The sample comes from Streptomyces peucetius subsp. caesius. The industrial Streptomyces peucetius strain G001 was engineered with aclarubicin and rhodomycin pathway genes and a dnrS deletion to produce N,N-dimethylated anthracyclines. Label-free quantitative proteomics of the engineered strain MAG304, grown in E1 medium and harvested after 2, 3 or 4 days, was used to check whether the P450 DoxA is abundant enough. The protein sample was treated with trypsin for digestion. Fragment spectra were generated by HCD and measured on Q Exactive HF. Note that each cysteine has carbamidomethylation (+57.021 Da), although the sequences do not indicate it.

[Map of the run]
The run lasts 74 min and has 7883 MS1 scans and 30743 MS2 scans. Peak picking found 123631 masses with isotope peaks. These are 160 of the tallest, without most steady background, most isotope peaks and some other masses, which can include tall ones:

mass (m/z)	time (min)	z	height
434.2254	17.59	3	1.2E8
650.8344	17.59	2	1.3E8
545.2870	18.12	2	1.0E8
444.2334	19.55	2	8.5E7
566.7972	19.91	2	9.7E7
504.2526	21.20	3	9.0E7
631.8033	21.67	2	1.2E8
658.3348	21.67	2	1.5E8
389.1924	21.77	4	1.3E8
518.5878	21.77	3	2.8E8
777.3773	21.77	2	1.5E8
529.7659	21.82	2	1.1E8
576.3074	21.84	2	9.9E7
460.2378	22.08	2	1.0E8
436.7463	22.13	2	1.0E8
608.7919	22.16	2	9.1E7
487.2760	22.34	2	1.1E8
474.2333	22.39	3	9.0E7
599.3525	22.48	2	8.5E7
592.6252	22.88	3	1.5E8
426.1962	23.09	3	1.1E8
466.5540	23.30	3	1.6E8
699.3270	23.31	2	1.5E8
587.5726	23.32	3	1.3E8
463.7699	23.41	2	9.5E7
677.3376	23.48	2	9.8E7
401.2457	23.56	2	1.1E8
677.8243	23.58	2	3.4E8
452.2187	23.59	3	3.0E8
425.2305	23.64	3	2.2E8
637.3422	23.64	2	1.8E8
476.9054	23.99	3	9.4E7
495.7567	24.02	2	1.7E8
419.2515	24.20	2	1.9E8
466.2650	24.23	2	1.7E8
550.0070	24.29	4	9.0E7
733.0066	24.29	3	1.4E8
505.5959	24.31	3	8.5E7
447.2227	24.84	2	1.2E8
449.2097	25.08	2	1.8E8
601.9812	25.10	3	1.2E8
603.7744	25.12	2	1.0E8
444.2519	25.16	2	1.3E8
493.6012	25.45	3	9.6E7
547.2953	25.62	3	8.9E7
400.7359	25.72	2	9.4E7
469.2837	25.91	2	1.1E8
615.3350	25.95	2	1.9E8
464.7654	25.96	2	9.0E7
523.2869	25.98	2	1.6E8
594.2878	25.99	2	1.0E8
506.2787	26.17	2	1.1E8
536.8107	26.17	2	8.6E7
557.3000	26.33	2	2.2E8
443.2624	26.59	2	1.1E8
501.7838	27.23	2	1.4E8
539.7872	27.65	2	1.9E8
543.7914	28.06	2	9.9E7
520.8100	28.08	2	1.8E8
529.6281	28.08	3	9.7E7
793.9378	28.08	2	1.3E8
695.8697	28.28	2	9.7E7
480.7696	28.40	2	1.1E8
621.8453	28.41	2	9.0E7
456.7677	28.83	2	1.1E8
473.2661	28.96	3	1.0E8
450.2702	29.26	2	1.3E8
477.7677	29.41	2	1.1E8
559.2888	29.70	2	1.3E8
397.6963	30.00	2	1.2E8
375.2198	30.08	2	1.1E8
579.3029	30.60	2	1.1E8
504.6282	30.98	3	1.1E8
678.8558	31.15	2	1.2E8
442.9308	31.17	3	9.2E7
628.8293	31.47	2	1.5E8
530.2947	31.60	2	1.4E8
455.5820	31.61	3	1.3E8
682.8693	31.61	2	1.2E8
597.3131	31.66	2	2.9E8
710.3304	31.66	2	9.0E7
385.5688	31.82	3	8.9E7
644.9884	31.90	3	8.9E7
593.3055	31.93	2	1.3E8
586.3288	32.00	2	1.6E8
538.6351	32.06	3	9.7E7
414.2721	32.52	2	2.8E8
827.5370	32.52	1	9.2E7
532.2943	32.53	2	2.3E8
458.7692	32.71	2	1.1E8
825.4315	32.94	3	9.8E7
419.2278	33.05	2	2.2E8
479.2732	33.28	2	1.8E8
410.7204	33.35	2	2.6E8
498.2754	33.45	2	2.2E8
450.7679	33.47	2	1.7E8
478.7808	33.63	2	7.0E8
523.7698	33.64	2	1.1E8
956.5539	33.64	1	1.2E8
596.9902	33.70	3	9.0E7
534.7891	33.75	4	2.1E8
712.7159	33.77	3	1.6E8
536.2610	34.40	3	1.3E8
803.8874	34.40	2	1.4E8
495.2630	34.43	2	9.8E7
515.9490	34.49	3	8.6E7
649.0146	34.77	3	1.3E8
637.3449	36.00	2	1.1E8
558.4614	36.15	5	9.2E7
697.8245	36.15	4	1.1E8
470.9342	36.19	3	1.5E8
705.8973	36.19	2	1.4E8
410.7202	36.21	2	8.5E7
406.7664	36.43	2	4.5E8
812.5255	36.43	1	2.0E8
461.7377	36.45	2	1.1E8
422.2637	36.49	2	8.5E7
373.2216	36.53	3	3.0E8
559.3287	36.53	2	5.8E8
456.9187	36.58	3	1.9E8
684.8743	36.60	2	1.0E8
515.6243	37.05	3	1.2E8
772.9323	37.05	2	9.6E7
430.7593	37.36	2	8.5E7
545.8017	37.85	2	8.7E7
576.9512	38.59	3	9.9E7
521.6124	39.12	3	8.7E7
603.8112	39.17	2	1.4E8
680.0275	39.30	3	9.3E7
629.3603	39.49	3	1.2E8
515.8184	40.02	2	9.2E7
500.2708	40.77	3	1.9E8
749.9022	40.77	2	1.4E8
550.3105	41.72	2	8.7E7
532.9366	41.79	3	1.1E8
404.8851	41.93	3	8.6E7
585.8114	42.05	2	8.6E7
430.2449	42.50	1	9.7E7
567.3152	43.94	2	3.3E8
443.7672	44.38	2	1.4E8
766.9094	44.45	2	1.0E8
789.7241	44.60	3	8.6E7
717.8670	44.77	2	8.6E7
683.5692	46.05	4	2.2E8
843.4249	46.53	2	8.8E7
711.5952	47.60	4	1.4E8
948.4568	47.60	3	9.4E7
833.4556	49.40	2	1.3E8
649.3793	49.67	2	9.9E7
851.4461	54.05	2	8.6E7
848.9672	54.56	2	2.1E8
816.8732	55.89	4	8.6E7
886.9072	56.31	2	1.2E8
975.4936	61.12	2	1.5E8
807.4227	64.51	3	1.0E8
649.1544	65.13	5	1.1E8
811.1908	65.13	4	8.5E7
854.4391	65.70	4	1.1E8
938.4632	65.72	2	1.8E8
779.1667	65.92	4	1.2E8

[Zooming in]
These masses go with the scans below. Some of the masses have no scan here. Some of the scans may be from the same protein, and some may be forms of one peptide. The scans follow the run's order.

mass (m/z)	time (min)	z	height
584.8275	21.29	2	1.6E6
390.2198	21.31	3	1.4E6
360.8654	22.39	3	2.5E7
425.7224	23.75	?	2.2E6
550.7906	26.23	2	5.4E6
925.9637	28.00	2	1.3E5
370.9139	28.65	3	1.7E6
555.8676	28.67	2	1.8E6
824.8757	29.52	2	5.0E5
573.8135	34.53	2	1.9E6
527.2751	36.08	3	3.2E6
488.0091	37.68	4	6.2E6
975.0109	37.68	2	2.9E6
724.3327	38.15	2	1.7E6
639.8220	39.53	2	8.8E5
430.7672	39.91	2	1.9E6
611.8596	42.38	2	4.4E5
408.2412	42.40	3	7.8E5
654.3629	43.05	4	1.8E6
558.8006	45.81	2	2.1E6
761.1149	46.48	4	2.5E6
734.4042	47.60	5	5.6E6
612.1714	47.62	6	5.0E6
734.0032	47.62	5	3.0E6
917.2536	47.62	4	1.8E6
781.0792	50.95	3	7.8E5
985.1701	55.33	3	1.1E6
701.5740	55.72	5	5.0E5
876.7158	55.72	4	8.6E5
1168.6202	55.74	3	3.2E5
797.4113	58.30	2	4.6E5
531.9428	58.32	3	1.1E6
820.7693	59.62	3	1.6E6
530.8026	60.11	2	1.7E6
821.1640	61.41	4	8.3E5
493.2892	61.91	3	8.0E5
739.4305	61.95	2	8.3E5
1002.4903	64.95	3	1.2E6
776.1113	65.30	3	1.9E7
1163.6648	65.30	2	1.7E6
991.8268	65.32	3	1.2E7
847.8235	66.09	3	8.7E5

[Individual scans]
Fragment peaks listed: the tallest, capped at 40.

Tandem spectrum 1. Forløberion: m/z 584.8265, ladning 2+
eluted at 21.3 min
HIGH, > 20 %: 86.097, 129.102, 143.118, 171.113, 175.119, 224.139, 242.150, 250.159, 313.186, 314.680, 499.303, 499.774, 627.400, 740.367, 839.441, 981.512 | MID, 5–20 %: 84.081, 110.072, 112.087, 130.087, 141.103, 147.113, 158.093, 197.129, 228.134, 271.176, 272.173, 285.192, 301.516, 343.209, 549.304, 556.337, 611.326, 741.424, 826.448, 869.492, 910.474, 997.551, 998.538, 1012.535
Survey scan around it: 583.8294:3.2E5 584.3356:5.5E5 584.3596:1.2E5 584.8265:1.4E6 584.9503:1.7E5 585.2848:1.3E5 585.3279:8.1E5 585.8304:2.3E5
Top candidate: AVAAVEERAPR
Assignment confidence: high
Explained peaks: [(112.087, "R-NH3 immonium"), (143.118, "a2"), (158.093, "y1-NH3"), (171.113, "b2"), (175.119, "y1"), (224.139, "b3-H2O"), (242.150, "b3"), (272.173, "y2"), (285.192, "a4"), (313.186, "b4"), (314.680, "y5(2+)"), (343.209, "y3"), (499.303, "y4"), (499.774, "y9(2+)"), (549.304, "y10(2+)"), (611.326, "y5-NH3"), (740.367, "y6-NH3"), (826.448, "b8"), (839.441, "y7-NH3"), (910.474, "y8-NH3"), (981.512, "y9-NH3"), (998.538, "y9")]

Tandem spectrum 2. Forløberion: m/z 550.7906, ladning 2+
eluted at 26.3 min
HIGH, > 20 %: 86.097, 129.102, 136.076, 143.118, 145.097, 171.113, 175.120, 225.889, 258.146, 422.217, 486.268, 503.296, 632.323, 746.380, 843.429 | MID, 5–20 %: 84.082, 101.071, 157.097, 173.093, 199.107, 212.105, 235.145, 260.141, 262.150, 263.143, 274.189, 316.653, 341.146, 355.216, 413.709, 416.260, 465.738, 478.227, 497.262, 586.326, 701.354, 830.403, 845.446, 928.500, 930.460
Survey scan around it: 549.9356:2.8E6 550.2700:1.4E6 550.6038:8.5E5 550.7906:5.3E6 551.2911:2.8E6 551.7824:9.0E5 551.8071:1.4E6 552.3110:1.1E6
Top candidate: GLSPNESLQR
Assignment confidence: high
Protein: Acyl-CoA thioesterase II (OGH68_04575, A0ABY6I4K4)
Explained peaks: [(86.097, "L/I immonium"), (101.071, "Q immonium"), (143.118, "a2"), (171.113, "b2"), (175.120, "y1"), (212.105, "int PN"), (258.146, "b3"), (341.146, "int PNE"), (413.709, "y7-NH3(2+)"), (416.260, "y3"), (422.217, "y7(2+)"), (465.738, "y8(2+)"), (486.268, "y4-NH3"), (503.296, "y4"), (746.380, "y6"), (843.429, "y7"), (930.460, "y8")]

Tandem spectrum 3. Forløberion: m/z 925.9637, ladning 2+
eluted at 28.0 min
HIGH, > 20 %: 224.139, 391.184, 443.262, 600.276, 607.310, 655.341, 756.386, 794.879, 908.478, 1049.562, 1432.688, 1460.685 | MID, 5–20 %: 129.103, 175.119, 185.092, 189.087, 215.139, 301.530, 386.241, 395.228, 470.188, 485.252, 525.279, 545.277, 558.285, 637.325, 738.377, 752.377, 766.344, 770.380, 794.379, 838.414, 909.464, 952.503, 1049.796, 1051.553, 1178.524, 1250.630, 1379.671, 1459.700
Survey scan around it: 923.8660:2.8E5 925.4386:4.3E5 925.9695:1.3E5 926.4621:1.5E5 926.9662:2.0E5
Top candidate: VWWERLNDFWMLR
Assignment confidence: medium
Explained peaks: [(175.119, "y1"), (752.377, "y5"), (1250.630, "y9"), (1379.671, "y10"), (1432.688, "b10")]

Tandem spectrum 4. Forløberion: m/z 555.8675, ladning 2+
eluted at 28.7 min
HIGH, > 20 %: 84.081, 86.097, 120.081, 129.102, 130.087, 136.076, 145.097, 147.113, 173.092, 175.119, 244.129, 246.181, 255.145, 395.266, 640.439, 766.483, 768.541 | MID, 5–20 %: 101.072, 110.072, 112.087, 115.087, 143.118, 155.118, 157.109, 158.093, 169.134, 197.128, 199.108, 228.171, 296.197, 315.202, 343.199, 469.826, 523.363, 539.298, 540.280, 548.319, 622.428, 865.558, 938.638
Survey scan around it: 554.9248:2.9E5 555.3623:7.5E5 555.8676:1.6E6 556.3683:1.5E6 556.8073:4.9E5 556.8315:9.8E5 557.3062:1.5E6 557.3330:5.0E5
Top candidate: TAAVKPVVVVK
Assignment confidence: high
Protein: GNAT family N-acetyltransferase (OGH68_27920, A0ABY6ID49)
Explained peaks: [(84.081, "K-NH3 immonium"), (129.102, "y1-H2O"), (130.087, "y1-NH3"), (145.097, "a2"), (147.113, "y1"), (173.092, "b2"), (228.171, "y2-H2O"), (244.129, "b3"), (246.181, "y2"), (296.197, "int PVV"), (315.202, "a4"), (343.199, "b4"), (395.266, "int PVVV"), (469.826, "y9(2+)"), (640.439, "y6"), (766.483, "b8"), (768.541, "y7"), (865.558, "b9"), (938.638, "y9")]

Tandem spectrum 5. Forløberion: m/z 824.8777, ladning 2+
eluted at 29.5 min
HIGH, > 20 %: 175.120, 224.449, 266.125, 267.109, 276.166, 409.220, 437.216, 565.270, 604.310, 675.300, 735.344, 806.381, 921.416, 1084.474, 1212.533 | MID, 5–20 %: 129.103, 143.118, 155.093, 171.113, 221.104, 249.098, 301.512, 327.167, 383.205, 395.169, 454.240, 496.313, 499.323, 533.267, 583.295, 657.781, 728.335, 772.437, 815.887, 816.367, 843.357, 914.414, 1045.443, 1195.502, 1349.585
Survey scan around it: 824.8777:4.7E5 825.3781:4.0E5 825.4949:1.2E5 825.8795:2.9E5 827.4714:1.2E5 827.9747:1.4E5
Top candidate: GLEHQYDAMAGAETR
Assignment confidence: high
Explained peaks: [(143.118, "a2"), (171.113, "b2"), (175.120, "y1"), (249.098, "int EH-H2O"), (266.125, "int HQ"), (267.109, "int EH"), (276.166, "y2"), (395.169, "int EHQ"), (409.220, "a4"), (437.216, "b4"), (533.267, "y5"), (565.270, "b5"), (604.310, "y6"), (675.300, "y12(2+)"), (728.335, "b6"), (735.344, "y7"), (806.381, "y8"), (816.367, "parent-NH3(2+)"), (843.357, "b7"), (914.414, "b8"), (921.416, "y9"), (1045.443, "b9"), (1084.474, "y10"), (1195.502, "y11-NH3"), (1212.533, "y11"), (1349.585, "y12")]

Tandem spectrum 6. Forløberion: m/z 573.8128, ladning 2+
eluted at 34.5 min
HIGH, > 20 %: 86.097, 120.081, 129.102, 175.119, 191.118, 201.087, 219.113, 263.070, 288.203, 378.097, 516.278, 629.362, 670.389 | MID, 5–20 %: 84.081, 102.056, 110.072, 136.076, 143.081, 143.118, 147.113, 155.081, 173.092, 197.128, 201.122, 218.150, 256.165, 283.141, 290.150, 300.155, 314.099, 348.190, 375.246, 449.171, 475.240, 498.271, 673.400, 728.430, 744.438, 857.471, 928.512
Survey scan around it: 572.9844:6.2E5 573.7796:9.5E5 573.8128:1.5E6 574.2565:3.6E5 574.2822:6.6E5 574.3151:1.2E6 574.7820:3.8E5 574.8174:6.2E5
Top candidate: FAAEVLPANSK
Assignment confidence: high
Protein: GNAT family N-acetyltransferase (OGH68_27920, A0ABY6ID49)
Explained peaks: [(84.081, "K-NH3 immonium"), (86.097, "L/I immonium"), (102.056, "E immonium"), (120.081, "F immonium"), (129.102, "y1-H2O"), (143.081, "int AA"), (147.113, "y1"), (173.092, "int AE-CO"), (191.118, "a2"), (201.087, "int AE"), (219.113, "b2"), (283.141, "int PAN"), (290.150, "b3"), (300.155, "int AEV"), (348.190, "y3"), (498.271, "y5-H2O"), (516.278, "y5"), (629.362, "y6"), (728.430, "y7"), (857.471, "y8"), (928.512, "y9")]

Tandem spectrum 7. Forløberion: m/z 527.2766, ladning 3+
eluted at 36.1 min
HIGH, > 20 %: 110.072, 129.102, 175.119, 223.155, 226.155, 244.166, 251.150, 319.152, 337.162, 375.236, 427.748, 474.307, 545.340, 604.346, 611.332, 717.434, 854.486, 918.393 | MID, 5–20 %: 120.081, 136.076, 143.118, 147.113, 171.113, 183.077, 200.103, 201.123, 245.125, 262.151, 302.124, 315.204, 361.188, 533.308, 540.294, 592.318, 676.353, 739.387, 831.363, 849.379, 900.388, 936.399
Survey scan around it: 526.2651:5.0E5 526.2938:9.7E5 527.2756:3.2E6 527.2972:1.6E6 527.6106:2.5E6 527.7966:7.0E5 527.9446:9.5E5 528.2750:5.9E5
Top candidate: EVGRYEDSVAVLSR
Assignment confidence: high
Explained peaks: [(136.076, "Y immonium"), (175.119, "y1"), (201.123, "a2"), (245.125, "y2-NH3"), (262.151, "y2"), (375.236, "y3"), (474.307, "y4"), (545.340, "y5"), (676.353, "y12(2+)"), (831.363, "b7-H2O"), (849.379, "b7"), (918.393, "b8-H2O"), (936.399, "b8")]

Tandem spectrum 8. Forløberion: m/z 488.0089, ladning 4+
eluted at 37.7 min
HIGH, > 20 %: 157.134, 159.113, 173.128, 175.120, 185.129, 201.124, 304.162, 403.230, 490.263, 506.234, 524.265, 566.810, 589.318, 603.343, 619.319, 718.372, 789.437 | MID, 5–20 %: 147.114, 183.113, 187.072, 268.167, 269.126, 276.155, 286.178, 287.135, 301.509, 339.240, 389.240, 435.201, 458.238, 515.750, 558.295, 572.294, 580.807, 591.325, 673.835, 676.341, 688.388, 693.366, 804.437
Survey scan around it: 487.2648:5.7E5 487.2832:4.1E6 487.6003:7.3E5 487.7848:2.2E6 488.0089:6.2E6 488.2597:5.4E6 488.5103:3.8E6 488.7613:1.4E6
Top candidate: YRDALGKENIADLSVER
Assignment confidence: high
Explained peaks: [(157.134, "int AL-CO"), (173.128, "int LS-CO"), (175.120, "y1"), (183.113, "int LS-H2O"), (185.129, "int AL"), (187.072, "int DA"), (201.124, "int LS"), (287.135, "y2-NH3"), (304.162, "y2"), (403.230, "y3"), (435.201, "b3"), (458.238, "b8-H2O(2+)"), (490.263, "y4"), (506.234, "b4"), (515.750, "b9-NH3(2+)"), (524.265, "b9(2+)"), (572.294, "b10-NH3(2+)"), (580.807, "b10(2+)"), (591.325, "a5"), (603.343, "y5"), (619.319, "b5"), (673.835, "b12(2+)"), (676.341, "b6"), (718.372, "y6"), (804.437, "b7")]

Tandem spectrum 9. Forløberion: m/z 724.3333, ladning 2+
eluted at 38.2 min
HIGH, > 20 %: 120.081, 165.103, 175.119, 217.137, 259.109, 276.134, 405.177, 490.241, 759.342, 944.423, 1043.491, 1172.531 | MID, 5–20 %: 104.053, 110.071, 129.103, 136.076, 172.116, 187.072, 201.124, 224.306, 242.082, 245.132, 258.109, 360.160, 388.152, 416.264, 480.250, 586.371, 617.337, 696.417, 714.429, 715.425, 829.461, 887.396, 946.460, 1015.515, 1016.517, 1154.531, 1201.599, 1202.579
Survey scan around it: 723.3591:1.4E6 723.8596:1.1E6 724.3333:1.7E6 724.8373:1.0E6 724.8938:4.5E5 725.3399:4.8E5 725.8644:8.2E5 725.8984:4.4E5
Top candidate: FQEVGGAPGDWER
Assignment confidence: high
Explained peaks: [(120.081, "F immonium"), (175.119, "y1"), (258.109, "int QE"), (259.109, "b2-NH3"), (276.134, "b2"), (388.152, "b3-NH3"), (405.177, "b3"), (490.241, "y3"), (759.342, "y6"), (887.396, "y8"), (944.423, "y9"), (1043.491, "y10"), (1154.531, "y11-H2O"), (1172.531, "y11")]

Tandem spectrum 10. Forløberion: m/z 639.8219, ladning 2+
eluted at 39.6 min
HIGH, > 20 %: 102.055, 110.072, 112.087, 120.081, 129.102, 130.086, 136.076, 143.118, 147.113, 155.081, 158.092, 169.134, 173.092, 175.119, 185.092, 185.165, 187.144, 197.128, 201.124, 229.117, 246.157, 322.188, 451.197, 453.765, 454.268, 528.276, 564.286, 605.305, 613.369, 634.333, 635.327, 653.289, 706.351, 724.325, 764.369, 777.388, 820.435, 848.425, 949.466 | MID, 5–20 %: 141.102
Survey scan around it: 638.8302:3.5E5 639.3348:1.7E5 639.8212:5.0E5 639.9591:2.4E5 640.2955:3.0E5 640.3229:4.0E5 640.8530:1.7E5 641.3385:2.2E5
Top candidate: DLTTAATPADFR
Assignment confidence: high
Protein: GNAT family N-acetyltransferase (OGH68_27920, A0ABY6ID49)
Explained peaks: [(112.087, "R-NH3 immonium"), (120.081, "F immonium"), (158.092, "y1-NH3"), (175.119, "y1"), (201.124, "a2"), (229.117, "b2"), (322.188, "y2"), (605.305, "y5"), (706.351, "y6"), (777.388, "y7"), (848.425, "y8"), (949.466, "y9")]

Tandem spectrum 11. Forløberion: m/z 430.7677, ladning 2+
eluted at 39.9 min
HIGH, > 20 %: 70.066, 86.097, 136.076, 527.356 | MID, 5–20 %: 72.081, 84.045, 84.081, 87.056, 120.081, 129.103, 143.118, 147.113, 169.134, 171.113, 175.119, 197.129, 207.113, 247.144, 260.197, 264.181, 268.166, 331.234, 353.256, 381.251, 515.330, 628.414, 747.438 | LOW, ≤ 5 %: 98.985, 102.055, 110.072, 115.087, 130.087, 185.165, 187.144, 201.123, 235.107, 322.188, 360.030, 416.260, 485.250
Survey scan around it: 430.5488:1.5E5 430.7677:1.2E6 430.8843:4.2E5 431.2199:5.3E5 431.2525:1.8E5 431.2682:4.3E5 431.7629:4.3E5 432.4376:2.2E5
Top candidate: LGYPVALK
Assignment confidence: medium
Could also be: IGYPVALK (very low)
Mass alone cannot separate the I and L versions.
Protein: GNAT family N-acetyltransferase (OGH68_27920, A0ABY6ID49)
Explained peaks, taking the likeliest candidate: [(70.066, "P immonium"), (72.081, "V immonium"), (84.081, "K-NH3 immonium"), (86.097, "L/I immonium"), (129.103, "y1-H2O"), (130.087, "y1-NH3"), (136.076, "Y immonium"), (143.118, "a2"), (147.113, "y1"), (169.134, "int PV-CO"), (171.113, "b2"), (197.129, "int PV"), (260.197, "y2"), (264.181, "y5(2+)"), (268.166, "int PVA"), (331.234, "y3"), (381.251, "int PVAL"), (527.356, "y5"), (747.438, "y7")]

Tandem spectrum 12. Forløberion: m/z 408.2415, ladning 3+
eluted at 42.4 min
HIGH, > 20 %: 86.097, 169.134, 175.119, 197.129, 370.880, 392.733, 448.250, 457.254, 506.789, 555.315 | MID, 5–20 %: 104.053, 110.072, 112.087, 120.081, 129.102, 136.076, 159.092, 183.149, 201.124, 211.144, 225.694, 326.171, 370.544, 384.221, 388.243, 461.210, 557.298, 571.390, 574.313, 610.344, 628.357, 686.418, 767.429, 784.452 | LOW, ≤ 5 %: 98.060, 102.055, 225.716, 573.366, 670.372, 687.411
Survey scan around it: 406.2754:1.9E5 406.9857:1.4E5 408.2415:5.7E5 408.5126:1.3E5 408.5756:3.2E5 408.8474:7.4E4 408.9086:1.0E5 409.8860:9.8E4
Top candidate: IPVEPLWGRR
Assignment confidence: high
Protein: Acyl-CoA thioesterase II (OGH68_04575, A0ABY6I4K4)
Explained peaks: [(86.097, "L/I immonium"), (102.055, "E immonium"), (112.087, "R-NH3 immonium"), (159.092, "W immonium"), (169.134, "int PV-CO"), (175.119, "y1"), (183.149, "a2"), (197.129, "int PV"), (211.144, "b2"), (326.171, "int PVE"), (370.544, "y9(3+)"), (370.880, "y9(3+) M+1"), (384.221, "y6-NH3(2+)"), (388.243, "y3"), (392.733, "y6(2+)"), (448.250, "y7-H2O(2+)"), (457.254, "y7(2+)"), (506.789, "y8(2+)"), (555.315, "y9(2+)"), (557.298, "y4-NH3"), (610.344, "int PLWGR"), (670.372, "y5-NH3"), (687.411, "y5"), (767.429, "y6-NH3"), (784.452, "y6")]

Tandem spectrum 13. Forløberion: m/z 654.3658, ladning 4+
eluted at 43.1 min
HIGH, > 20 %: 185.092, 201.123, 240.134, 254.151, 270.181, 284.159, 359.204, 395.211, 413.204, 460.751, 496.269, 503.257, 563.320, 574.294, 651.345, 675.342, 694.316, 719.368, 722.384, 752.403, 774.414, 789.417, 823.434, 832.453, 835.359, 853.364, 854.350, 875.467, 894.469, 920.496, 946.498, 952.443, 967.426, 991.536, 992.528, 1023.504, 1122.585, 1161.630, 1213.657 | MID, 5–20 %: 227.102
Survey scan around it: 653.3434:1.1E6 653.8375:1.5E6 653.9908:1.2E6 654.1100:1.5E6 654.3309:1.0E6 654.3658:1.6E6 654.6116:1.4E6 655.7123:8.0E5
Top candidate: AVQRPEAPAAVAPAAPAVATVTAQAER with an M+1 precursor
Assignment confidence: fairly high
Explained peaks: [(240.134, "int APA"), (460.751, "b9(2+)"), (496.269, "b10(2+)"), (503.257, "y4"), (574.294, "y5"), (675.342, "y6"), (752.403, "b7"), (774.414, "y7"), (875.467, "y8"), (920.496, "b9"), (946.498, "y9"), (991.536, "b10"), (1161.630, "b12"), (1213.657, "y12")]

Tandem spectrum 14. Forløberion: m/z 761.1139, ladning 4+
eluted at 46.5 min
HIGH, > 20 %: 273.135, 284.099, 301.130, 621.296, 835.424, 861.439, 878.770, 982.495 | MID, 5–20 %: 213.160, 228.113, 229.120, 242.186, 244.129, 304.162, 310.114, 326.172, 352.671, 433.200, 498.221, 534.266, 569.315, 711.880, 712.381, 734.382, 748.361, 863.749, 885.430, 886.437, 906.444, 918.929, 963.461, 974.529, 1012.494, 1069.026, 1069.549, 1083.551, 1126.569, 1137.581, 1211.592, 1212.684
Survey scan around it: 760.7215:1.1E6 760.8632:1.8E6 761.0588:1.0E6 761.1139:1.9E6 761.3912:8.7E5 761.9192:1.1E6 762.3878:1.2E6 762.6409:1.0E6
Top candidate: no peptide assigned
Part of the spectrum fits: ANKITPDELSGATFTISNTGSR, charge 3, m/z 760.72; its peaks: y5 534.266, y6 621.296, y7 734.382, y8 835.424, y9 982.495, b10 1069.549, b11 1126.569

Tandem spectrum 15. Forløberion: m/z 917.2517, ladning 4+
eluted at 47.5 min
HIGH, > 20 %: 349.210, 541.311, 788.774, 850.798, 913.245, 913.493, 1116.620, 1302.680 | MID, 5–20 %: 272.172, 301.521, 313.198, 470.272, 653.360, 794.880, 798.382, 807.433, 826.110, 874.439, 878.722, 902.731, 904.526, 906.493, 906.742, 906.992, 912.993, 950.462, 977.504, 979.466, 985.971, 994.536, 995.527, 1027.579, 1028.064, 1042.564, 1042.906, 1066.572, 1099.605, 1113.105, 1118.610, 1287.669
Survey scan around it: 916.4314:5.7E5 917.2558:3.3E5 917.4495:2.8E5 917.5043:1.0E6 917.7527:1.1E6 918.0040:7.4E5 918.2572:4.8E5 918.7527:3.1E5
Top candidate: VGRIDLHLPDADGPRPAVVFVHGGPVPAEARPTPR
Assignment confidence: fairly high
Explained peaks: [(272.172, "y2"), (313.198, "b3"), (349.210, "y6(2+)"), (470.272, "y4"), (541.311, "b5"), (788.774, "y23(3+)"), (826.110, "b24(3+)"), (850.798, "y25(3+)"), (904.526, "b8"), (912.993, "parent-NH3(4+)"), (913.245, "parent-NH3(4+) M+1"), (913.493, "parent-NH3(4+) M+2"), (977.504, "y9-NH3"), (994.536, "y9"), (1027.579, "y20(2+)"), (1042.564, "y30(3+)"), (1042.906, "y30(3+) M+1"), (1099.605, "b10-NH3"), (1113.105, "b21(2+)"), (1116.620, "b10"), (1118.610, "y32(3+)"), (1287.669, "y13-NH3"), (1302.680, "b12")]

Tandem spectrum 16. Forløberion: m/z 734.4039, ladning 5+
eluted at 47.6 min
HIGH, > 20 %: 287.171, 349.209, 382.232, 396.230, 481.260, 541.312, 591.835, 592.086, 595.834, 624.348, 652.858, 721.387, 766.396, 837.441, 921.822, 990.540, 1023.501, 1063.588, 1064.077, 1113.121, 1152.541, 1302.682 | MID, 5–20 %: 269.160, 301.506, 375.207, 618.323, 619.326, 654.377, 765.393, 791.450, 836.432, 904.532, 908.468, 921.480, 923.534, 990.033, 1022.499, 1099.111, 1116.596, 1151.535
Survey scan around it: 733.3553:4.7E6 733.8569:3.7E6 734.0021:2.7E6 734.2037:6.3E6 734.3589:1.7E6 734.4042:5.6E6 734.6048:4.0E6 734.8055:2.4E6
Top candidate: VGRIDLHLPDADGPRPAVVFVHGGPVPAEARPTPR with an M+2 precursor
Assignment confidence: fairly high
Explained peaks: [(349.209, "y6(2+)"), (396.230, "b7(2+)"), (481.260, "y14(3+)"), (541.312, "b5"), (595.834, "y11(2+)"), (624.348, "y12(2+)"), (652.858, "y13(2+)"), (721.387, "y14(2+)"), (791.450, "b7"), (904.532, "b8"), (921.480, "y27(3+)"), (921.822, "y27(3+) M+1"), (990.033, "b19(2+)"), (990.540, "b29(3+)"), (1063.588, "b20(2+)"), (1113.121, "b21(2+)"), (1116.596, "b10"), (1302.682, "b12")]

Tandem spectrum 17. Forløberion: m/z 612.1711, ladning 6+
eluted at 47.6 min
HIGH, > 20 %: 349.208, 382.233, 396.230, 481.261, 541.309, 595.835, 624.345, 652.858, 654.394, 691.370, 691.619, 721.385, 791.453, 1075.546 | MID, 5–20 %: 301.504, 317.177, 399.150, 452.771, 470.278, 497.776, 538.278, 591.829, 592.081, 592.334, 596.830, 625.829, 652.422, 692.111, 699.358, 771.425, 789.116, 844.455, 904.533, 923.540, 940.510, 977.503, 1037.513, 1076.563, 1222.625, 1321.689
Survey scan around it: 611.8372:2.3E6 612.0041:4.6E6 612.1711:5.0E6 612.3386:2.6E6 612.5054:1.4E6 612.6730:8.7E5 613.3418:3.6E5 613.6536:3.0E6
Top candidate: VGRIDLHLPDADGPRPAVVFVHGGPVPAEARPTPR with an M+2 precursor
Assignment confidence: fairly high
Explained peaks: [(349.208, "y6(2+)"), (396.230, "b7(2+)"), (399.150, "int PDAD"), (452.771, "b8(2+)"), (481.261, "y14(3+)"), (497.776, "y9(2+)"), (541.309, "b5"), (595.835, "y11(2+)"), (624.345, "y12(2+)"), (652.858, "y13(2+)"), (654.394, "b6"), (721.385, "y14(2+)"), (791.453, "b7"), (844.455, "y16(2+)"), (904.533, "b8"), (940.510, "b18(2+)")]

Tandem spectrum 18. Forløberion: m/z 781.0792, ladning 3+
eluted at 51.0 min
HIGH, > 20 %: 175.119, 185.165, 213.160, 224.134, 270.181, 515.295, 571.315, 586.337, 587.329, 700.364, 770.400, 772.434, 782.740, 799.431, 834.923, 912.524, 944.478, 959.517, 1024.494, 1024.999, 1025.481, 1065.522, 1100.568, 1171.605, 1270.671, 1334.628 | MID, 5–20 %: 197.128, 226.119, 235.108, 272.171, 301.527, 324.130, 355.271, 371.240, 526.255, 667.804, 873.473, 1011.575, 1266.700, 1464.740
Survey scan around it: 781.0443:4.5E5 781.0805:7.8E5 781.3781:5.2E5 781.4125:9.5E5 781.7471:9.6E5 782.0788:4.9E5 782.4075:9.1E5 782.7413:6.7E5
Top candidate: LVGLMAYEGHVAGVGDSVAGSPVR
Assignment confidence: fairly high
Explained peaks: [(175.119, "y1"), (185.165, "a2"), (197.128, "int PV"), (213.160, "b2"), (235.108, "int AY"), (270.181, "b3"), (324.130, "int EGH"), (371.240, "y3"), (515.295, "y5"), (772.434, "y8"), (944.478, "y10"), (1100.568, "y12"), (1171.605, "y13"), (1270.671, "y14")]

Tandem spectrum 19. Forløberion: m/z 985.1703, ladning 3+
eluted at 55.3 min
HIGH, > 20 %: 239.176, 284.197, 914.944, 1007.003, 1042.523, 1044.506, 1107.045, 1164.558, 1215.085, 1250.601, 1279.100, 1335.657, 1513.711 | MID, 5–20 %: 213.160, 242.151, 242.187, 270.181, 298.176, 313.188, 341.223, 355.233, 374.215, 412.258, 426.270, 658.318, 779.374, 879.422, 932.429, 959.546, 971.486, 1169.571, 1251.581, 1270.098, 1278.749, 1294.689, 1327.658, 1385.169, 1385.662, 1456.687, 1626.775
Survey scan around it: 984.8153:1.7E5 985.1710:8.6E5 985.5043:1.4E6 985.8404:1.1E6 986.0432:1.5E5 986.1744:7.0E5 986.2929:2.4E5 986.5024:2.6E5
Top candidate: LAVLGATDEAAIAAELERDPSATGQEGAAR
Assignment confidence: high
Explained peaks: [(213.160, "int VL"), (242.151, "int LGA"), (270.181, "int VLG"), (284.197, "b3"), (374.215, "y4"), (658.318, "y13(2+)"), (879.422, "y17(2+)"), (914.944, "y18(2+)"), (971.486, "y19(2+)"), (1007.003, "y20(2+)"), (1042.523, "y21(2+)"), (1044.506, "y11"), (1107.045, "y22(2+)"), (1164.558, "y23(2+)"), (1215.085, "y24(2+)"), (1250.601, "y25(2+)"), (1270.098, "y26-H2O(2+)"), (1279.100, "y26(2+)"), (1335.657, "y27(2+)")]

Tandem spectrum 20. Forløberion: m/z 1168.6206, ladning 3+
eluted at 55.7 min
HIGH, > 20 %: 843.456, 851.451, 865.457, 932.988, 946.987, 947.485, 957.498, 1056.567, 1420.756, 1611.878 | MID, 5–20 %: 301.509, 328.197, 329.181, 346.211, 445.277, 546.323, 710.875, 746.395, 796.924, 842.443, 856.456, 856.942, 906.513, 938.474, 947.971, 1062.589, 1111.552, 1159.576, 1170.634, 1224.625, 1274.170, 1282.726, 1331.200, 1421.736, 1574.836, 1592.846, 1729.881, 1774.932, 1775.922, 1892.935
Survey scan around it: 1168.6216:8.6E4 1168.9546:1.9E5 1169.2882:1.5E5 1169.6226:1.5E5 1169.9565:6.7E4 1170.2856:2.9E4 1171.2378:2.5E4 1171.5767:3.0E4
Top candidate: LTDRHGIIGVGSVDATHYPMTLIVNPAETVQAK
Assignment confidence: fairly high
Explained peaks: [(328.197, "y3-H2O"), (329.181, "y3-NH3"), (346.211, "y3"), (445.277, "y4"), (546.323, "y5"), (710.875, "b14(2+)"), (746.395, "y7"), (796.924, "b16(2+)"), (843.456, "y8"), (856.456, "b17-H2O(2+)"), (856.942, "b17-NH3(2+)"), (865.457, "b17(2+)"), (906.513, "b8"), (938.474, "b18-NH3(2+)"), (946.987, "b18(2+)"), (947.485, "y17-H2O(2+)"), (957.498, "y9"), (1056.567, "y10"), (1062.589, "b10"), (1111.552, "b21(2+)"), (1159.576, "b22-NH3(2+)"), (1224.625, "b23(2+)"), (1274.170, "b24(2+)"), (1282.726, "y12"), (1331.200, "b25(2+)"), (1420.756, "b14"), (1574.836, "b16-H2O"), (1592.846, "b16"), (1611.878, "y15"), (1729.881, "b17"), (1774.932, "y16"), (1775.922, "y16 M+1"), (1892.935, "b18")]

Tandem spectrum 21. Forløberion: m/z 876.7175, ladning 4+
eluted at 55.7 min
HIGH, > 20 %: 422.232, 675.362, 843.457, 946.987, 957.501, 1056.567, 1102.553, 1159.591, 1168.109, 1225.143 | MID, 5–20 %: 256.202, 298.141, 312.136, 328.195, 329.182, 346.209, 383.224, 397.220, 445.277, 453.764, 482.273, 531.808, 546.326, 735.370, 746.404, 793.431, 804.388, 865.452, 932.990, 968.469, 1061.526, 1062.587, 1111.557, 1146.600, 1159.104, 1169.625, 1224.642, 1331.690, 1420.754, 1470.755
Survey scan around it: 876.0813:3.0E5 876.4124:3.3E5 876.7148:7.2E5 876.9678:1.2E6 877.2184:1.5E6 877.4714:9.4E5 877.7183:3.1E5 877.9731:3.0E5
The same neutral mass as scan 20, at another charge and at about the same time. Shared peaks include scan 20's b23(2+), y3, y4, y5, y7, y8, y9 and y10.
Top candidate: LTDRHGIIGVGSVDATHYPMTLIVNPAETVQAK
Assignment confidence: high
Explained peaks: [(298.141, "int PAE"), (328.195, "y3-H2O"), (329.182, "y3-NH3"), (346.209, "y3"), (397.220, "b7(2+)"), (422.232, "y8(2+)"), (445.277, "y4"), (453.764, "b8(2+)"), (482.273, "b9(2+)"), (531.808, "b10(2+)"), (546.326, "y5"), (675.362, "y6"), (746.404, "y7"), (793.431, "b7"), (843.457, "y8"), (865.452, "b17(2+)"), (946.987, "b18(2+)"), (957.501, "y9"), (1056.567, "y10"), (1102.553, "b21-H2O(2+)"), (1111.557, "b21(2+)"), (1159.104, "b22-H2O(2+)"), (1159.591, "b22-NH3(2+)"), (1168.109, "b22(2+)"), (1224.642, "b23(2+)"), (1225.143, "b23(2+) M+1"), (1420.754, "b14"), (1470.755, "b28-H2O(2+)")]

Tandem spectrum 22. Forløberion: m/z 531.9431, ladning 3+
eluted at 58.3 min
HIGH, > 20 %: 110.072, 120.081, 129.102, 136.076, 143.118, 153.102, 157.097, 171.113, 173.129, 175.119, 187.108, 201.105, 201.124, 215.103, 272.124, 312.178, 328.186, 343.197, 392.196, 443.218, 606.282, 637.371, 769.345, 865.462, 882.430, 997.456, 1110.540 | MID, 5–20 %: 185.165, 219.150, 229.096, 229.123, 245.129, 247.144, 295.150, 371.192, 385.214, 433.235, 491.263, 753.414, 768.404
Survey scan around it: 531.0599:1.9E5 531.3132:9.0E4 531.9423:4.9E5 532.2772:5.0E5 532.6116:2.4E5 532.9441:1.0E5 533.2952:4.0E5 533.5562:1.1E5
Top candidate: LGVDVIDLYYMHR
Assignment confidence: high
Explained peaks: [(110.072, "H immonium"), (129.102, "int GV-CO"), (136.076, "Y immonium"), (143.118, "a2"), (153.102, "b2-H2O"), (157.097, "int GV"), (171.113, "b2"), (175.119, "y1"), (187.108, "int VD-CO"), (215.103, "int VD"), (272.124, "int GVD"), (295.150, "y2-NH3"), (312.178, "y2"), (328.186, "int DVI"), (371.192, "int GVDV"), (443.218, "y3"), (606.282, "y4"), (769.345, "y5"), (882.430, "y6"), (997.456, "y7"), (1110.540, "y8")]

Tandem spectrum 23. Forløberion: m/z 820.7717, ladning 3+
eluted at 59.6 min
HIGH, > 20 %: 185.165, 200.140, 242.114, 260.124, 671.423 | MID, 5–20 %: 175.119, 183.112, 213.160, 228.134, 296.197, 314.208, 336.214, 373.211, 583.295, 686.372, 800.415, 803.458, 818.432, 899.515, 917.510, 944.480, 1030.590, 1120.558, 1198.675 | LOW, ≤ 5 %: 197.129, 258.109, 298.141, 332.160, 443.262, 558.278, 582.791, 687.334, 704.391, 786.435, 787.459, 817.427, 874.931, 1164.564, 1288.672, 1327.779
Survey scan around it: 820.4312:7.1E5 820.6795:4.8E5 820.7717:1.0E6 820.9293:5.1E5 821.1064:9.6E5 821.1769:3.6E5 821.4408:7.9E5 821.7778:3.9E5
Top candidate: VLTFKDVNIEELNKSDLELPGS
Assignment confidence: fairly high
Protein: DUF2469 domain-containing protein (OGH68_26585, A0ABY6IFJ3)
Explained peaks: [(185.165, "a2"), (200.140, "int NI-CO"), (213.160, "b2"), (228.134, "int NI"), (242.114, "y3-H2O"), (260.124, "y3"), (296.197, "b3-H2O"), (314.208, "b3"), (373.211, "y4"), (443.262, "b4-H2O"), (704.391, "b6"), (786.435, "b7-NH3"), (803.458, "b7"), (917.510, "b8"), (1030.590, "b9"), (1288.672, "b11")]

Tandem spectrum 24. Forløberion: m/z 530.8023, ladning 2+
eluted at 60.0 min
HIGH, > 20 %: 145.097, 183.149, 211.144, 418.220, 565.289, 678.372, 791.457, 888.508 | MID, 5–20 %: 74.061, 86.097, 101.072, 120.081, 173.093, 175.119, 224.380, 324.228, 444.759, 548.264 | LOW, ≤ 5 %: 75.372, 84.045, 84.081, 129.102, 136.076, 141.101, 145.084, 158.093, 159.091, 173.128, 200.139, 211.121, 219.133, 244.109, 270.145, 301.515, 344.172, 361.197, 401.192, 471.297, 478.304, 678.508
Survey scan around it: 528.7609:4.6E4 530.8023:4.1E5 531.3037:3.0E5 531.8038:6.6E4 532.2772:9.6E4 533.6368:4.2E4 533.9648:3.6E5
Top candidate: TAPLLFGWR
Assignment confidence: high
Protein: GNAT family N-acetyltransferase (OGH68_27920, A0ABY6ID49)
Explained peaks: [(74.061, "a1"), (86.097, "L/I immonium"), (120.081, "F immonium"), (145.097, "a2"), (158.093, "y1-NH3"), (159.091, "W immonium"), (173.093, "b2"), (175.119, "y1"), (183.149, "int PL-CO"), (211.144, "int PL"), (244.109, "int GW"), (270.145, "b3"), (324.228, "int PLL"), (344.172, "y2-NH3"), (361.197, "y2"), (401.192, "y3-NH3"), (418.220, "y3"), (444.759, "y7(2+)"), (471.297, "int PLLF"), (478.304, "b5-H2O"), (548.264, "y4-NH3"), (565.289, "y4"), (678.372, "y5"), (791.457, "y6"), (888.508, "y7")]

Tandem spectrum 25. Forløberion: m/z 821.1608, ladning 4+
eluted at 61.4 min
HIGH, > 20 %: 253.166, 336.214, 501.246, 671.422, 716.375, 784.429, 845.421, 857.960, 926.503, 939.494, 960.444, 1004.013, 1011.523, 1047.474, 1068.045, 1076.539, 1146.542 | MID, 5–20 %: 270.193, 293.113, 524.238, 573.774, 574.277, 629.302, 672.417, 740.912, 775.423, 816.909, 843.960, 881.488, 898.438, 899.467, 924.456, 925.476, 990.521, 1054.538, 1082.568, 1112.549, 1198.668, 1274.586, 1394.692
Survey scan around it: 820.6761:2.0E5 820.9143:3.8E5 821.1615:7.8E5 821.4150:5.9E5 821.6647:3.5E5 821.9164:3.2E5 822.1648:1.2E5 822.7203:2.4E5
Top candidate: IRPITTEDADRLVSFYEQVSDESKYYR with an M+1 precursor
Assignment confidence: high
Protein: GNAT family N-acetyltransferase (OGH68_27920, A0ABY6ID49)
Explained peaks: [(253.166, "b2-NH3"), (270.193, "b2"), (293.113, "int YE"), (501.246, "y3"), (524.238, "y8(2+)"), (573.774, "y9(2+)"), (574.277, "y9(2+) M+1"), (716.375, "y5"), (740.912, "b13(2+)"), (775.423, "b14-H2O(2+)"), (784.429, "b14(2+)"), (845.421, "y6"), (857.960, "b15(2+)"), (926.503, "b8"), (939.494, "b16(2+)"), (960.444, "y7"), (1004.013, "b17(2+)"), (1047.474, "y8"), (1068.045, "b18(2+)"), (1112.549, "b10"), (1146.542, "y9")]

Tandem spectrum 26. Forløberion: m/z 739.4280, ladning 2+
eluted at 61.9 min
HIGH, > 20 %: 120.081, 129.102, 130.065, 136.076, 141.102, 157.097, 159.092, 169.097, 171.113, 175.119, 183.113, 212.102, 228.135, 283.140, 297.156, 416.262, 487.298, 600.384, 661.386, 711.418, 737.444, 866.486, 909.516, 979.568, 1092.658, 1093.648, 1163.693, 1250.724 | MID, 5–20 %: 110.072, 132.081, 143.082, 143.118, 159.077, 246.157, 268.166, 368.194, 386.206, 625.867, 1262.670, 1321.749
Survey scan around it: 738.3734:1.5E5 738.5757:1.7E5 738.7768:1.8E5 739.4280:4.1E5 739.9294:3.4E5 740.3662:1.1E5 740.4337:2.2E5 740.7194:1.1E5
Top candidate: GVASALLEHIAAVAR
Assignment confidence: high
Protein: GNAT family N-acetyltransferase (OGH68_27920, A0ABY6ID49)
Explained peaks: [(110.072, "H immonium"), (129.102, "a2"), (143.082, "int AA"), (143.118, "int VA-CO"), (157.097, "b2"), (159.077, "int AS"), (171.113, "int VA"), (175.119, "y1"), (228.135, "b3"), (246.157, "y2"), (297.156, "b4-H2O"), (368.194, "b5-H2O"), (386.206, "b5"), (416.262, "y4"), (487.298, "y5"), (600.384, "y6"), (625.867, "y12(2+)"), (661.386, "y13(2+)"), (737.444, "y7"), (866.486, "y8"), (979.568, "y9"), (1092.658, "y10"), (1163.693, "y11"), (1250.724, "y12"), (1321.749, "y13")]

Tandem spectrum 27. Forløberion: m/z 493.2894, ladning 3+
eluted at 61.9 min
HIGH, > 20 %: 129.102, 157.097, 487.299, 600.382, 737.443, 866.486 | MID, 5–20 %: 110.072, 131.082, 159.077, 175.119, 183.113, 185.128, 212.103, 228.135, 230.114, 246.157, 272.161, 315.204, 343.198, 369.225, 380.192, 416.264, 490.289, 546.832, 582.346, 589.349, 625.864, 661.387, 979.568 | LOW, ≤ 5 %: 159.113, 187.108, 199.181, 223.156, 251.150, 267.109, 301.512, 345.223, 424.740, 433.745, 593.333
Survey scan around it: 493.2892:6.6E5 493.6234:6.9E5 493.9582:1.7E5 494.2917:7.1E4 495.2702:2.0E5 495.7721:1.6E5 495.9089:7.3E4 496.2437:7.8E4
The same neutral mass as scan 26, in a different charge state and at about the same time. The peaks in common include scan 26's y4, y5, y6, y7, y8, y9, y12(2+) and y13(2+).
Top candidate: GVASALLEHIAAVAR
Assignment confidence: high
Protein: GNAT family N-acetyltransferase (OGH68_27920, A0ABY6ID49)
Explained peaks: [(110.072, "H immonium"), (129.102, "a2"), (131.082, "int AS-CO"), (157.097, "b2"), (159.077, "int AS"), (175.119, "y1"), (185.128, "int AL"), (212.103, "int ASA-H2O"), (223.156, "int HI-CO"), (228.135, "b3"), (230.114, "int ASA"), (246.157, "y2"), (251.150, "int HI"), (267.109, "int EH"), (272.161, "int SAL"), (343.198, "int ASAL"), (345.223, "y3"), (369.225, "y7(2+)"), (380.192, "int LEH"), (416.264, "y4"), (424.740, "y8-H2O(2+)"), (433.745, "y8(2+)"), (487.299, "y5"), (490.289, "y9(2+)"), (546.832, "y10(2+)"), (582.346, "y11(2+)"), (600.382, "y6"), (625.864, "y12(2+)"), (661.387, "y13(2+)"), (737.443, "y7"), (866.486, "y8"), (979.568, "y9")]

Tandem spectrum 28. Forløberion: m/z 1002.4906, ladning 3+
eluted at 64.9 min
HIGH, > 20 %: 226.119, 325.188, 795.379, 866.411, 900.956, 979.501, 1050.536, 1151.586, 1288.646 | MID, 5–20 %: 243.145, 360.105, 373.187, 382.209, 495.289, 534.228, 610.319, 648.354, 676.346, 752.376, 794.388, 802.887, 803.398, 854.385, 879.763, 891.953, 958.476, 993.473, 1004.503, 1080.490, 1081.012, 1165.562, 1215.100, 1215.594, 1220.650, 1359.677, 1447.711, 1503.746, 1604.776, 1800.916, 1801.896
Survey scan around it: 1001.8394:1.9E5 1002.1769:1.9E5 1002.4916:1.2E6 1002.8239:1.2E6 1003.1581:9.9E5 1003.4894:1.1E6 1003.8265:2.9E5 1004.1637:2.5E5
Top candidate: GFFPQVGIDEDPVTGSAHTALAPFW[+31.9898]SAR
Assignment confidence: medium
Explained peaks: [(226.119, "int PQ"), (325.188, "int PQV"), (360.105, "int DED"), (373.187, "int FPQ"), (382.209, "int PQVG"), (495.289, "int PQVGI"), (534.228, "y4-NH3"), (610.319, "int PQVGID"), (648.354, "a6"), (676.346, "b6"), (752.376, "y14(2+)"), (794.388, "y15-NH3(2+)"), (795.379, "y6"), (802.887, "y15(2+)"), (866.411, "y7"), (891.953, "y17-H2O(2+)"), (900.956, "y17(2+)"), (958.476, "y18(2+)"), (979.501, "y8"), (1050.536, "y9"), (1080.490, "y20(2+)"), (1151.586, "y10"), (1165.562, "y22(2+)"), (1215.100, "y23(2+)"), (1215.594, "y23(2+) M+1"), (1288.646, "y11"), (1359.677, "y12"), (1503.746, "y14"), (1604.776, "y15"), (1800.916, "y17")]

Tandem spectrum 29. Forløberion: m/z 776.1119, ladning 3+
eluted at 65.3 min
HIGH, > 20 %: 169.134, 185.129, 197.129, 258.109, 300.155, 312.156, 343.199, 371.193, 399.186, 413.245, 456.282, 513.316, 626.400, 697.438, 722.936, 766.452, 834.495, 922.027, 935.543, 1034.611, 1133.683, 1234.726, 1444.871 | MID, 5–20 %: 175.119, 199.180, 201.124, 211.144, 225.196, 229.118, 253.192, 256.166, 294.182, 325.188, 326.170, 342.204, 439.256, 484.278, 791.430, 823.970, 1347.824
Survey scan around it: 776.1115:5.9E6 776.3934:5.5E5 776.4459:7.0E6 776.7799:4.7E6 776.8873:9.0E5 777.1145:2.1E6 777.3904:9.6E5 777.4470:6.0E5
Top candidate: LAADLPVDSPLTVVTHALPVAAR
Assignment confidence: high
Explained peaks: [(169.134, "int PV-CO"), (175.119, "y1"), (185.129, "b2"), (197.129, "int PV"), (201.124, "int TV"), (211.144, "int LP"), (229.118, "int DL"), (256.166, "b3"), (258.109, "int AAD"), (300.155, "int ADL"), (312.156, "int PVD"), (326.170, "int DLP"), (343.199, "a4"), (371.193, "b4"), (399.186, "int PVDS"), (456.282, "a5"), (484.278, "b5"), (513.316, "y5"), (626.400, "y6"), (697.438, "y7"), (722.936, "y14(2+)"), (766.452, "y15(2+)"), (823.970, "y16(2+)"), (834.495, "y8"), (922.027, "y18(2+)"), (935.543, "y9"), (1034.611, "y10"), (1133.683, "y11"), (1234.726, "y12"), (1347.824, "y13"), (1444.871, "y14")]

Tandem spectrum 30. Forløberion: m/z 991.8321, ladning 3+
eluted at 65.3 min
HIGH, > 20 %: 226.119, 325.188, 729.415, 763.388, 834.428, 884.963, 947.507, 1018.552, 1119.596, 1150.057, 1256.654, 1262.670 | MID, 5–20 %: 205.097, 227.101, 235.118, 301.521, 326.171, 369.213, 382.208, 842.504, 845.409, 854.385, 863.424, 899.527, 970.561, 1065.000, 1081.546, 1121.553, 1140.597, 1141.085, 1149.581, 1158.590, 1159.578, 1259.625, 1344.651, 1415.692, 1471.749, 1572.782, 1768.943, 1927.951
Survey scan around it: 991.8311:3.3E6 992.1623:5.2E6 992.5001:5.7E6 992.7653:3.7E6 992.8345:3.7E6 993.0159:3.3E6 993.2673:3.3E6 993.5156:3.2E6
Top candidate: GFFPQVGIDEDPVTGSAHTALAPFWSAR
Assignment confidence: fairly high
Explained peaks: [(205.097, "b2"), (325.188, "int PQV"), (382.208, "int PQVG"), (763.388, "y6"), (834.428, "y7"), (884.963, "y17(2+)"), (947.507, "y8"), (1018.552, "y9"), (1119.596, "y10"), (1149.581, "y22(2+)"), (1256.654, "y11"), (1471.749, "y14"), (1572.782, "y15"), (1768.943, "y17")]

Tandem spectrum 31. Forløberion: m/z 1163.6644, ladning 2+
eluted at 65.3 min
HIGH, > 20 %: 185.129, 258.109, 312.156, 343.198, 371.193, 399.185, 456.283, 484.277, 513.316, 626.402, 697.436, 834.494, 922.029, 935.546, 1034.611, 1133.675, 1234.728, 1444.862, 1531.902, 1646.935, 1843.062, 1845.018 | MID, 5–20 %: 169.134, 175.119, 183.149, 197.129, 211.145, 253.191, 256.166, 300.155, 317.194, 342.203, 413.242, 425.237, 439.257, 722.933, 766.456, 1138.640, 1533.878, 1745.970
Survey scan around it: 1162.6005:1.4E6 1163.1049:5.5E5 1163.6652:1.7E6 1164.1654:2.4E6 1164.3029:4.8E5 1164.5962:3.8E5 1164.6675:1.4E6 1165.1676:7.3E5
Same neutral mass as scan 29, at another charge and at about the same time. Recurring here: scan 29's y9, y10, y11, y12, y14, y14(2+), y15(2+) and y18(2+).
Top candidate: LAADLPVDSPLTVVTHALPVAAR
Assignment confidence: high
Explained peaks: [(169.134, "int PV-CO"), (175.119, "y1"), (183.149, "int LP-CO"), (185.129, "b2"), (197.129, "int PV"), (211.145, "int LP"), (256.166, "b3"), (258.109, "int AAD"), (300.155, "int ADL"), (312.156, "int PVD"), (317.194, "y3"), (343.198, "a4"), (371.193, "b4"), (399.185, "int PVDS"), (425.237, "int DLPV"), (456.283, "a5"), (484.277, "b5"), (513.316, "y5"), (626.402, "y6"), (697.436, "y7"), (722.933, "y14(2+)"), (766.456, "y15(2+)"), (834.494, "y8"), (922.029, "y18(2+)"), (935.546, "y9"), (1034.611, "y10"), (1133.675, "y11"), (1234.728, "y12"), (1444.862, "y14"), (1531.902, "y15"), (1646.935, "y16"), (1745.970, "y17"), (1843.062, "y18")]

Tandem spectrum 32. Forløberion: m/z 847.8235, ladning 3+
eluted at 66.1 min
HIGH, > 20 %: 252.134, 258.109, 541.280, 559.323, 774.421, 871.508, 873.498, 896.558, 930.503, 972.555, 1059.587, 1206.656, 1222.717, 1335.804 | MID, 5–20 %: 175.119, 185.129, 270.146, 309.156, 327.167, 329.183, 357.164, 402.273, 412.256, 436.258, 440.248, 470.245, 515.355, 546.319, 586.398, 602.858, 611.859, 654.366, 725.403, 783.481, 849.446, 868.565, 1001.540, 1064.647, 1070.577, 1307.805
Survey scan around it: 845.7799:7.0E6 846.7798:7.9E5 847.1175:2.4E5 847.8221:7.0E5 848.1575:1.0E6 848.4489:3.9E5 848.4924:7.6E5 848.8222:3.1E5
Top candidate: ALETLRVLPATGLFSTPGMALALAK
Assignment confidence: high
Explained peaks: [(185.129, "b2"), (252.134, "int PAT-H2O"), (270.146, "int PAT"), (327.167, "int PATG"), (402.273, "y4"), (436.258, "y9(2+)"), (440.248, "int PATGL"), (470.245, "int PGMAL"), (515.355, "y5"), (541.280, "int PGMALA"), (586.398, "y6"), (602.858, "b12-H2O(2+)"), (611.859, "b12(2+)"), (868.565, "a8"), (871.508, "y9"), (896.558, "b8"), (972.555, "y10"), (1059.587, "y11"), (1064.647, "b10"), (1206.656, "y12"), (1222.717, "b12"), (1307.805, "a13"), (1335.804, "b13")]

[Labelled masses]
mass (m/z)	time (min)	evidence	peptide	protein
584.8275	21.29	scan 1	AVAAVEERAPR	-
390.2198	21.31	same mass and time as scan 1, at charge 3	AVAAVEERAPR	-
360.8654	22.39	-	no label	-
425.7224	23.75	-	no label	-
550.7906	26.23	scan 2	GLSPNESLQR	Acyl-CoA thioesterase II (A0ABY6I4K4)
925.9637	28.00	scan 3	VWWERLNDFWMLR (uncertain)	-
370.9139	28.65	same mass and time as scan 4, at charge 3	TAAVKPVVVVK	GNAT family N-acetyltransferase (A0ABY6ID49)
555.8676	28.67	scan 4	TAAVKPVVVVK	GNAT family N-acetyltransferase (A0ABY6ID49)
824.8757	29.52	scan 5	GLEHQYDAMAGAETR	-
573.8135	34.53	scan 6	FAAEVLPANSK	GNAT family N-acetyltransferase (A0ABY6ID49)
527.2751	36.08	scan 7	EVGRYEDSVAVLSR	-
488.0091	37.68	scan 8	YRDALGKENIADLSVER	-
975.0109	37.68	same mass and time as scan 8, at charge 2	YRDALGKENIADLSVER	-
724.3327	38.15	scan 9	FQEVGGAPGDWER	-
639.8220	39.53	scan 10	DLTTAATPADFR	GNAT family N-acetyltransferase (A0ABY6ID49)
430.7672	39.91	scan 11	LGYPVALK (I or L uncertain)	GNAT family N-acetyltransferase (A0ABY6ID49)
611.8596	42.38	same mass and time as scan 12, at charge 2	IPVEPLWGRR	Acyl-CoA thioesterase II (A0ABY6I4K4)
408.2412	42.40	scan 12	IPVEPLWGRR	Acyl-CoA thioesterase II (A0ABY6I4K4)
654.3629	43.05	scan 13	AVQRPEAPAAVAPAAPAVATVTAQAER with an M+1 precursor	-
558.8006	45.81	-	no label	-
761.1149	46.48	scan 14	no label	-
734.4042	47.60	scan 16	VGRIDLHLPDADGPRPAVVFVHGGPVPAEARPTPR with an M+2 precursor	-
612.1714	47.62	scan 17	VGRIDLHLPDADGPRPAVVFVHGGPVPAEARPTPR with an M+2 precursor	-
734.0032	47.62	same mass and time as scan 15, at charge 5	VGRIDLHLPDADGPRPAVVFVHGGPVPAEARPTPR	-
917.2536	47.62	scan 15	VGRIDLHLPDADGPRPAVVFVHGGPVPAEARPTPR	-
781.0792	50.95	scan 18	LVGLMAYEGHVAGVGDSVAGSPVR	-
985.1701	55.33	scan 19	LAVLGATDEAAIAAELERDPSATGQEGAAR	-
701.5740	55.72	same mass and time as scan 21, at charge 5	LTDRHGIIGVGSVDATHYPMTLIVNPAETVQAK	-
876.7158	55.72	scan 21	LTDRHGIIGVGSVDATHYPMTLIVNPAETVQAK	-
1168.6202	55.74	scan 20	LTDRHGIIGVGSVDATHYPMTLIVNPAETVQAK	-
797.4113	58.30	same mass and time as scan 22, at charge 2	LGVDVIDLYYMHR	-
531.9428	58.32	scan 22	LGVDVIDLYYMHR	-
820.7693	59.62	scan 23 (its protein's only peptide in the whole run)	VLTFKDVNIEELNKSDLELPGS	DUF2469 domain-containing protein (A0ABY6IFJ3) (rests on one peptide)
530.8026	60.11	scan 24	TAPLLFGWR	GNAT family N-acetyltransferase (A0ABY6ID49)
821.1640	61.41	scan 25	IRPITTEDADRLVSFYEQVSDESKYYR with an M+1 precursor	GNAT family N-acetyltransferase (A0ABY6ID49)
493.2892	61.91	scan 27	GVASALLEHIAAVAR	GNAT family N-acetyltransferase (A0ABY6ID49)
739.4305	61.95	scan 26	GVASALLEHIAAVAR	GNAT family N-acetyltransferase (A0ABY6ID49)
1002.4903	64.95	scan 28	GFFPQVGIDEDPVTGSAHTALAPFW[+31.9898]SAR (uncertain)	-
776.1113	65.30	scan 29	LAADLPVDSPLTVVTHALPVAAR	-
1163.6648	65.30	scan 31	LAADLPVDSPLTVVTHALPVAAR	-
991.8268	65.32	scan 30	GFFPQVGIDEDPVTGSAHTALAPFWSAR	-
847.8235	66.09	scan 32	ALETLRVLPATGLFSTPGMALALAK	-

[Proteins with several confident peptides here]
- Scans 2 and 12: 2 peptides of Acyl-CoA thioesterase II (OGH68_04575, A0ABY6I4K4). These scans cover residues 24-33 and 216-225 of its 288 residues.
- Scans 4, 6, 10, 11, 24, 25, 26 and 27: 7 peptides of GNAT family N-acetyltransferase (OGH68_27920, A0ABY6ID49). These scans cover residues 27-53, 125-139, 146-156, 437-447, 536-547, 798-805 and 911-919 of its 987 residues.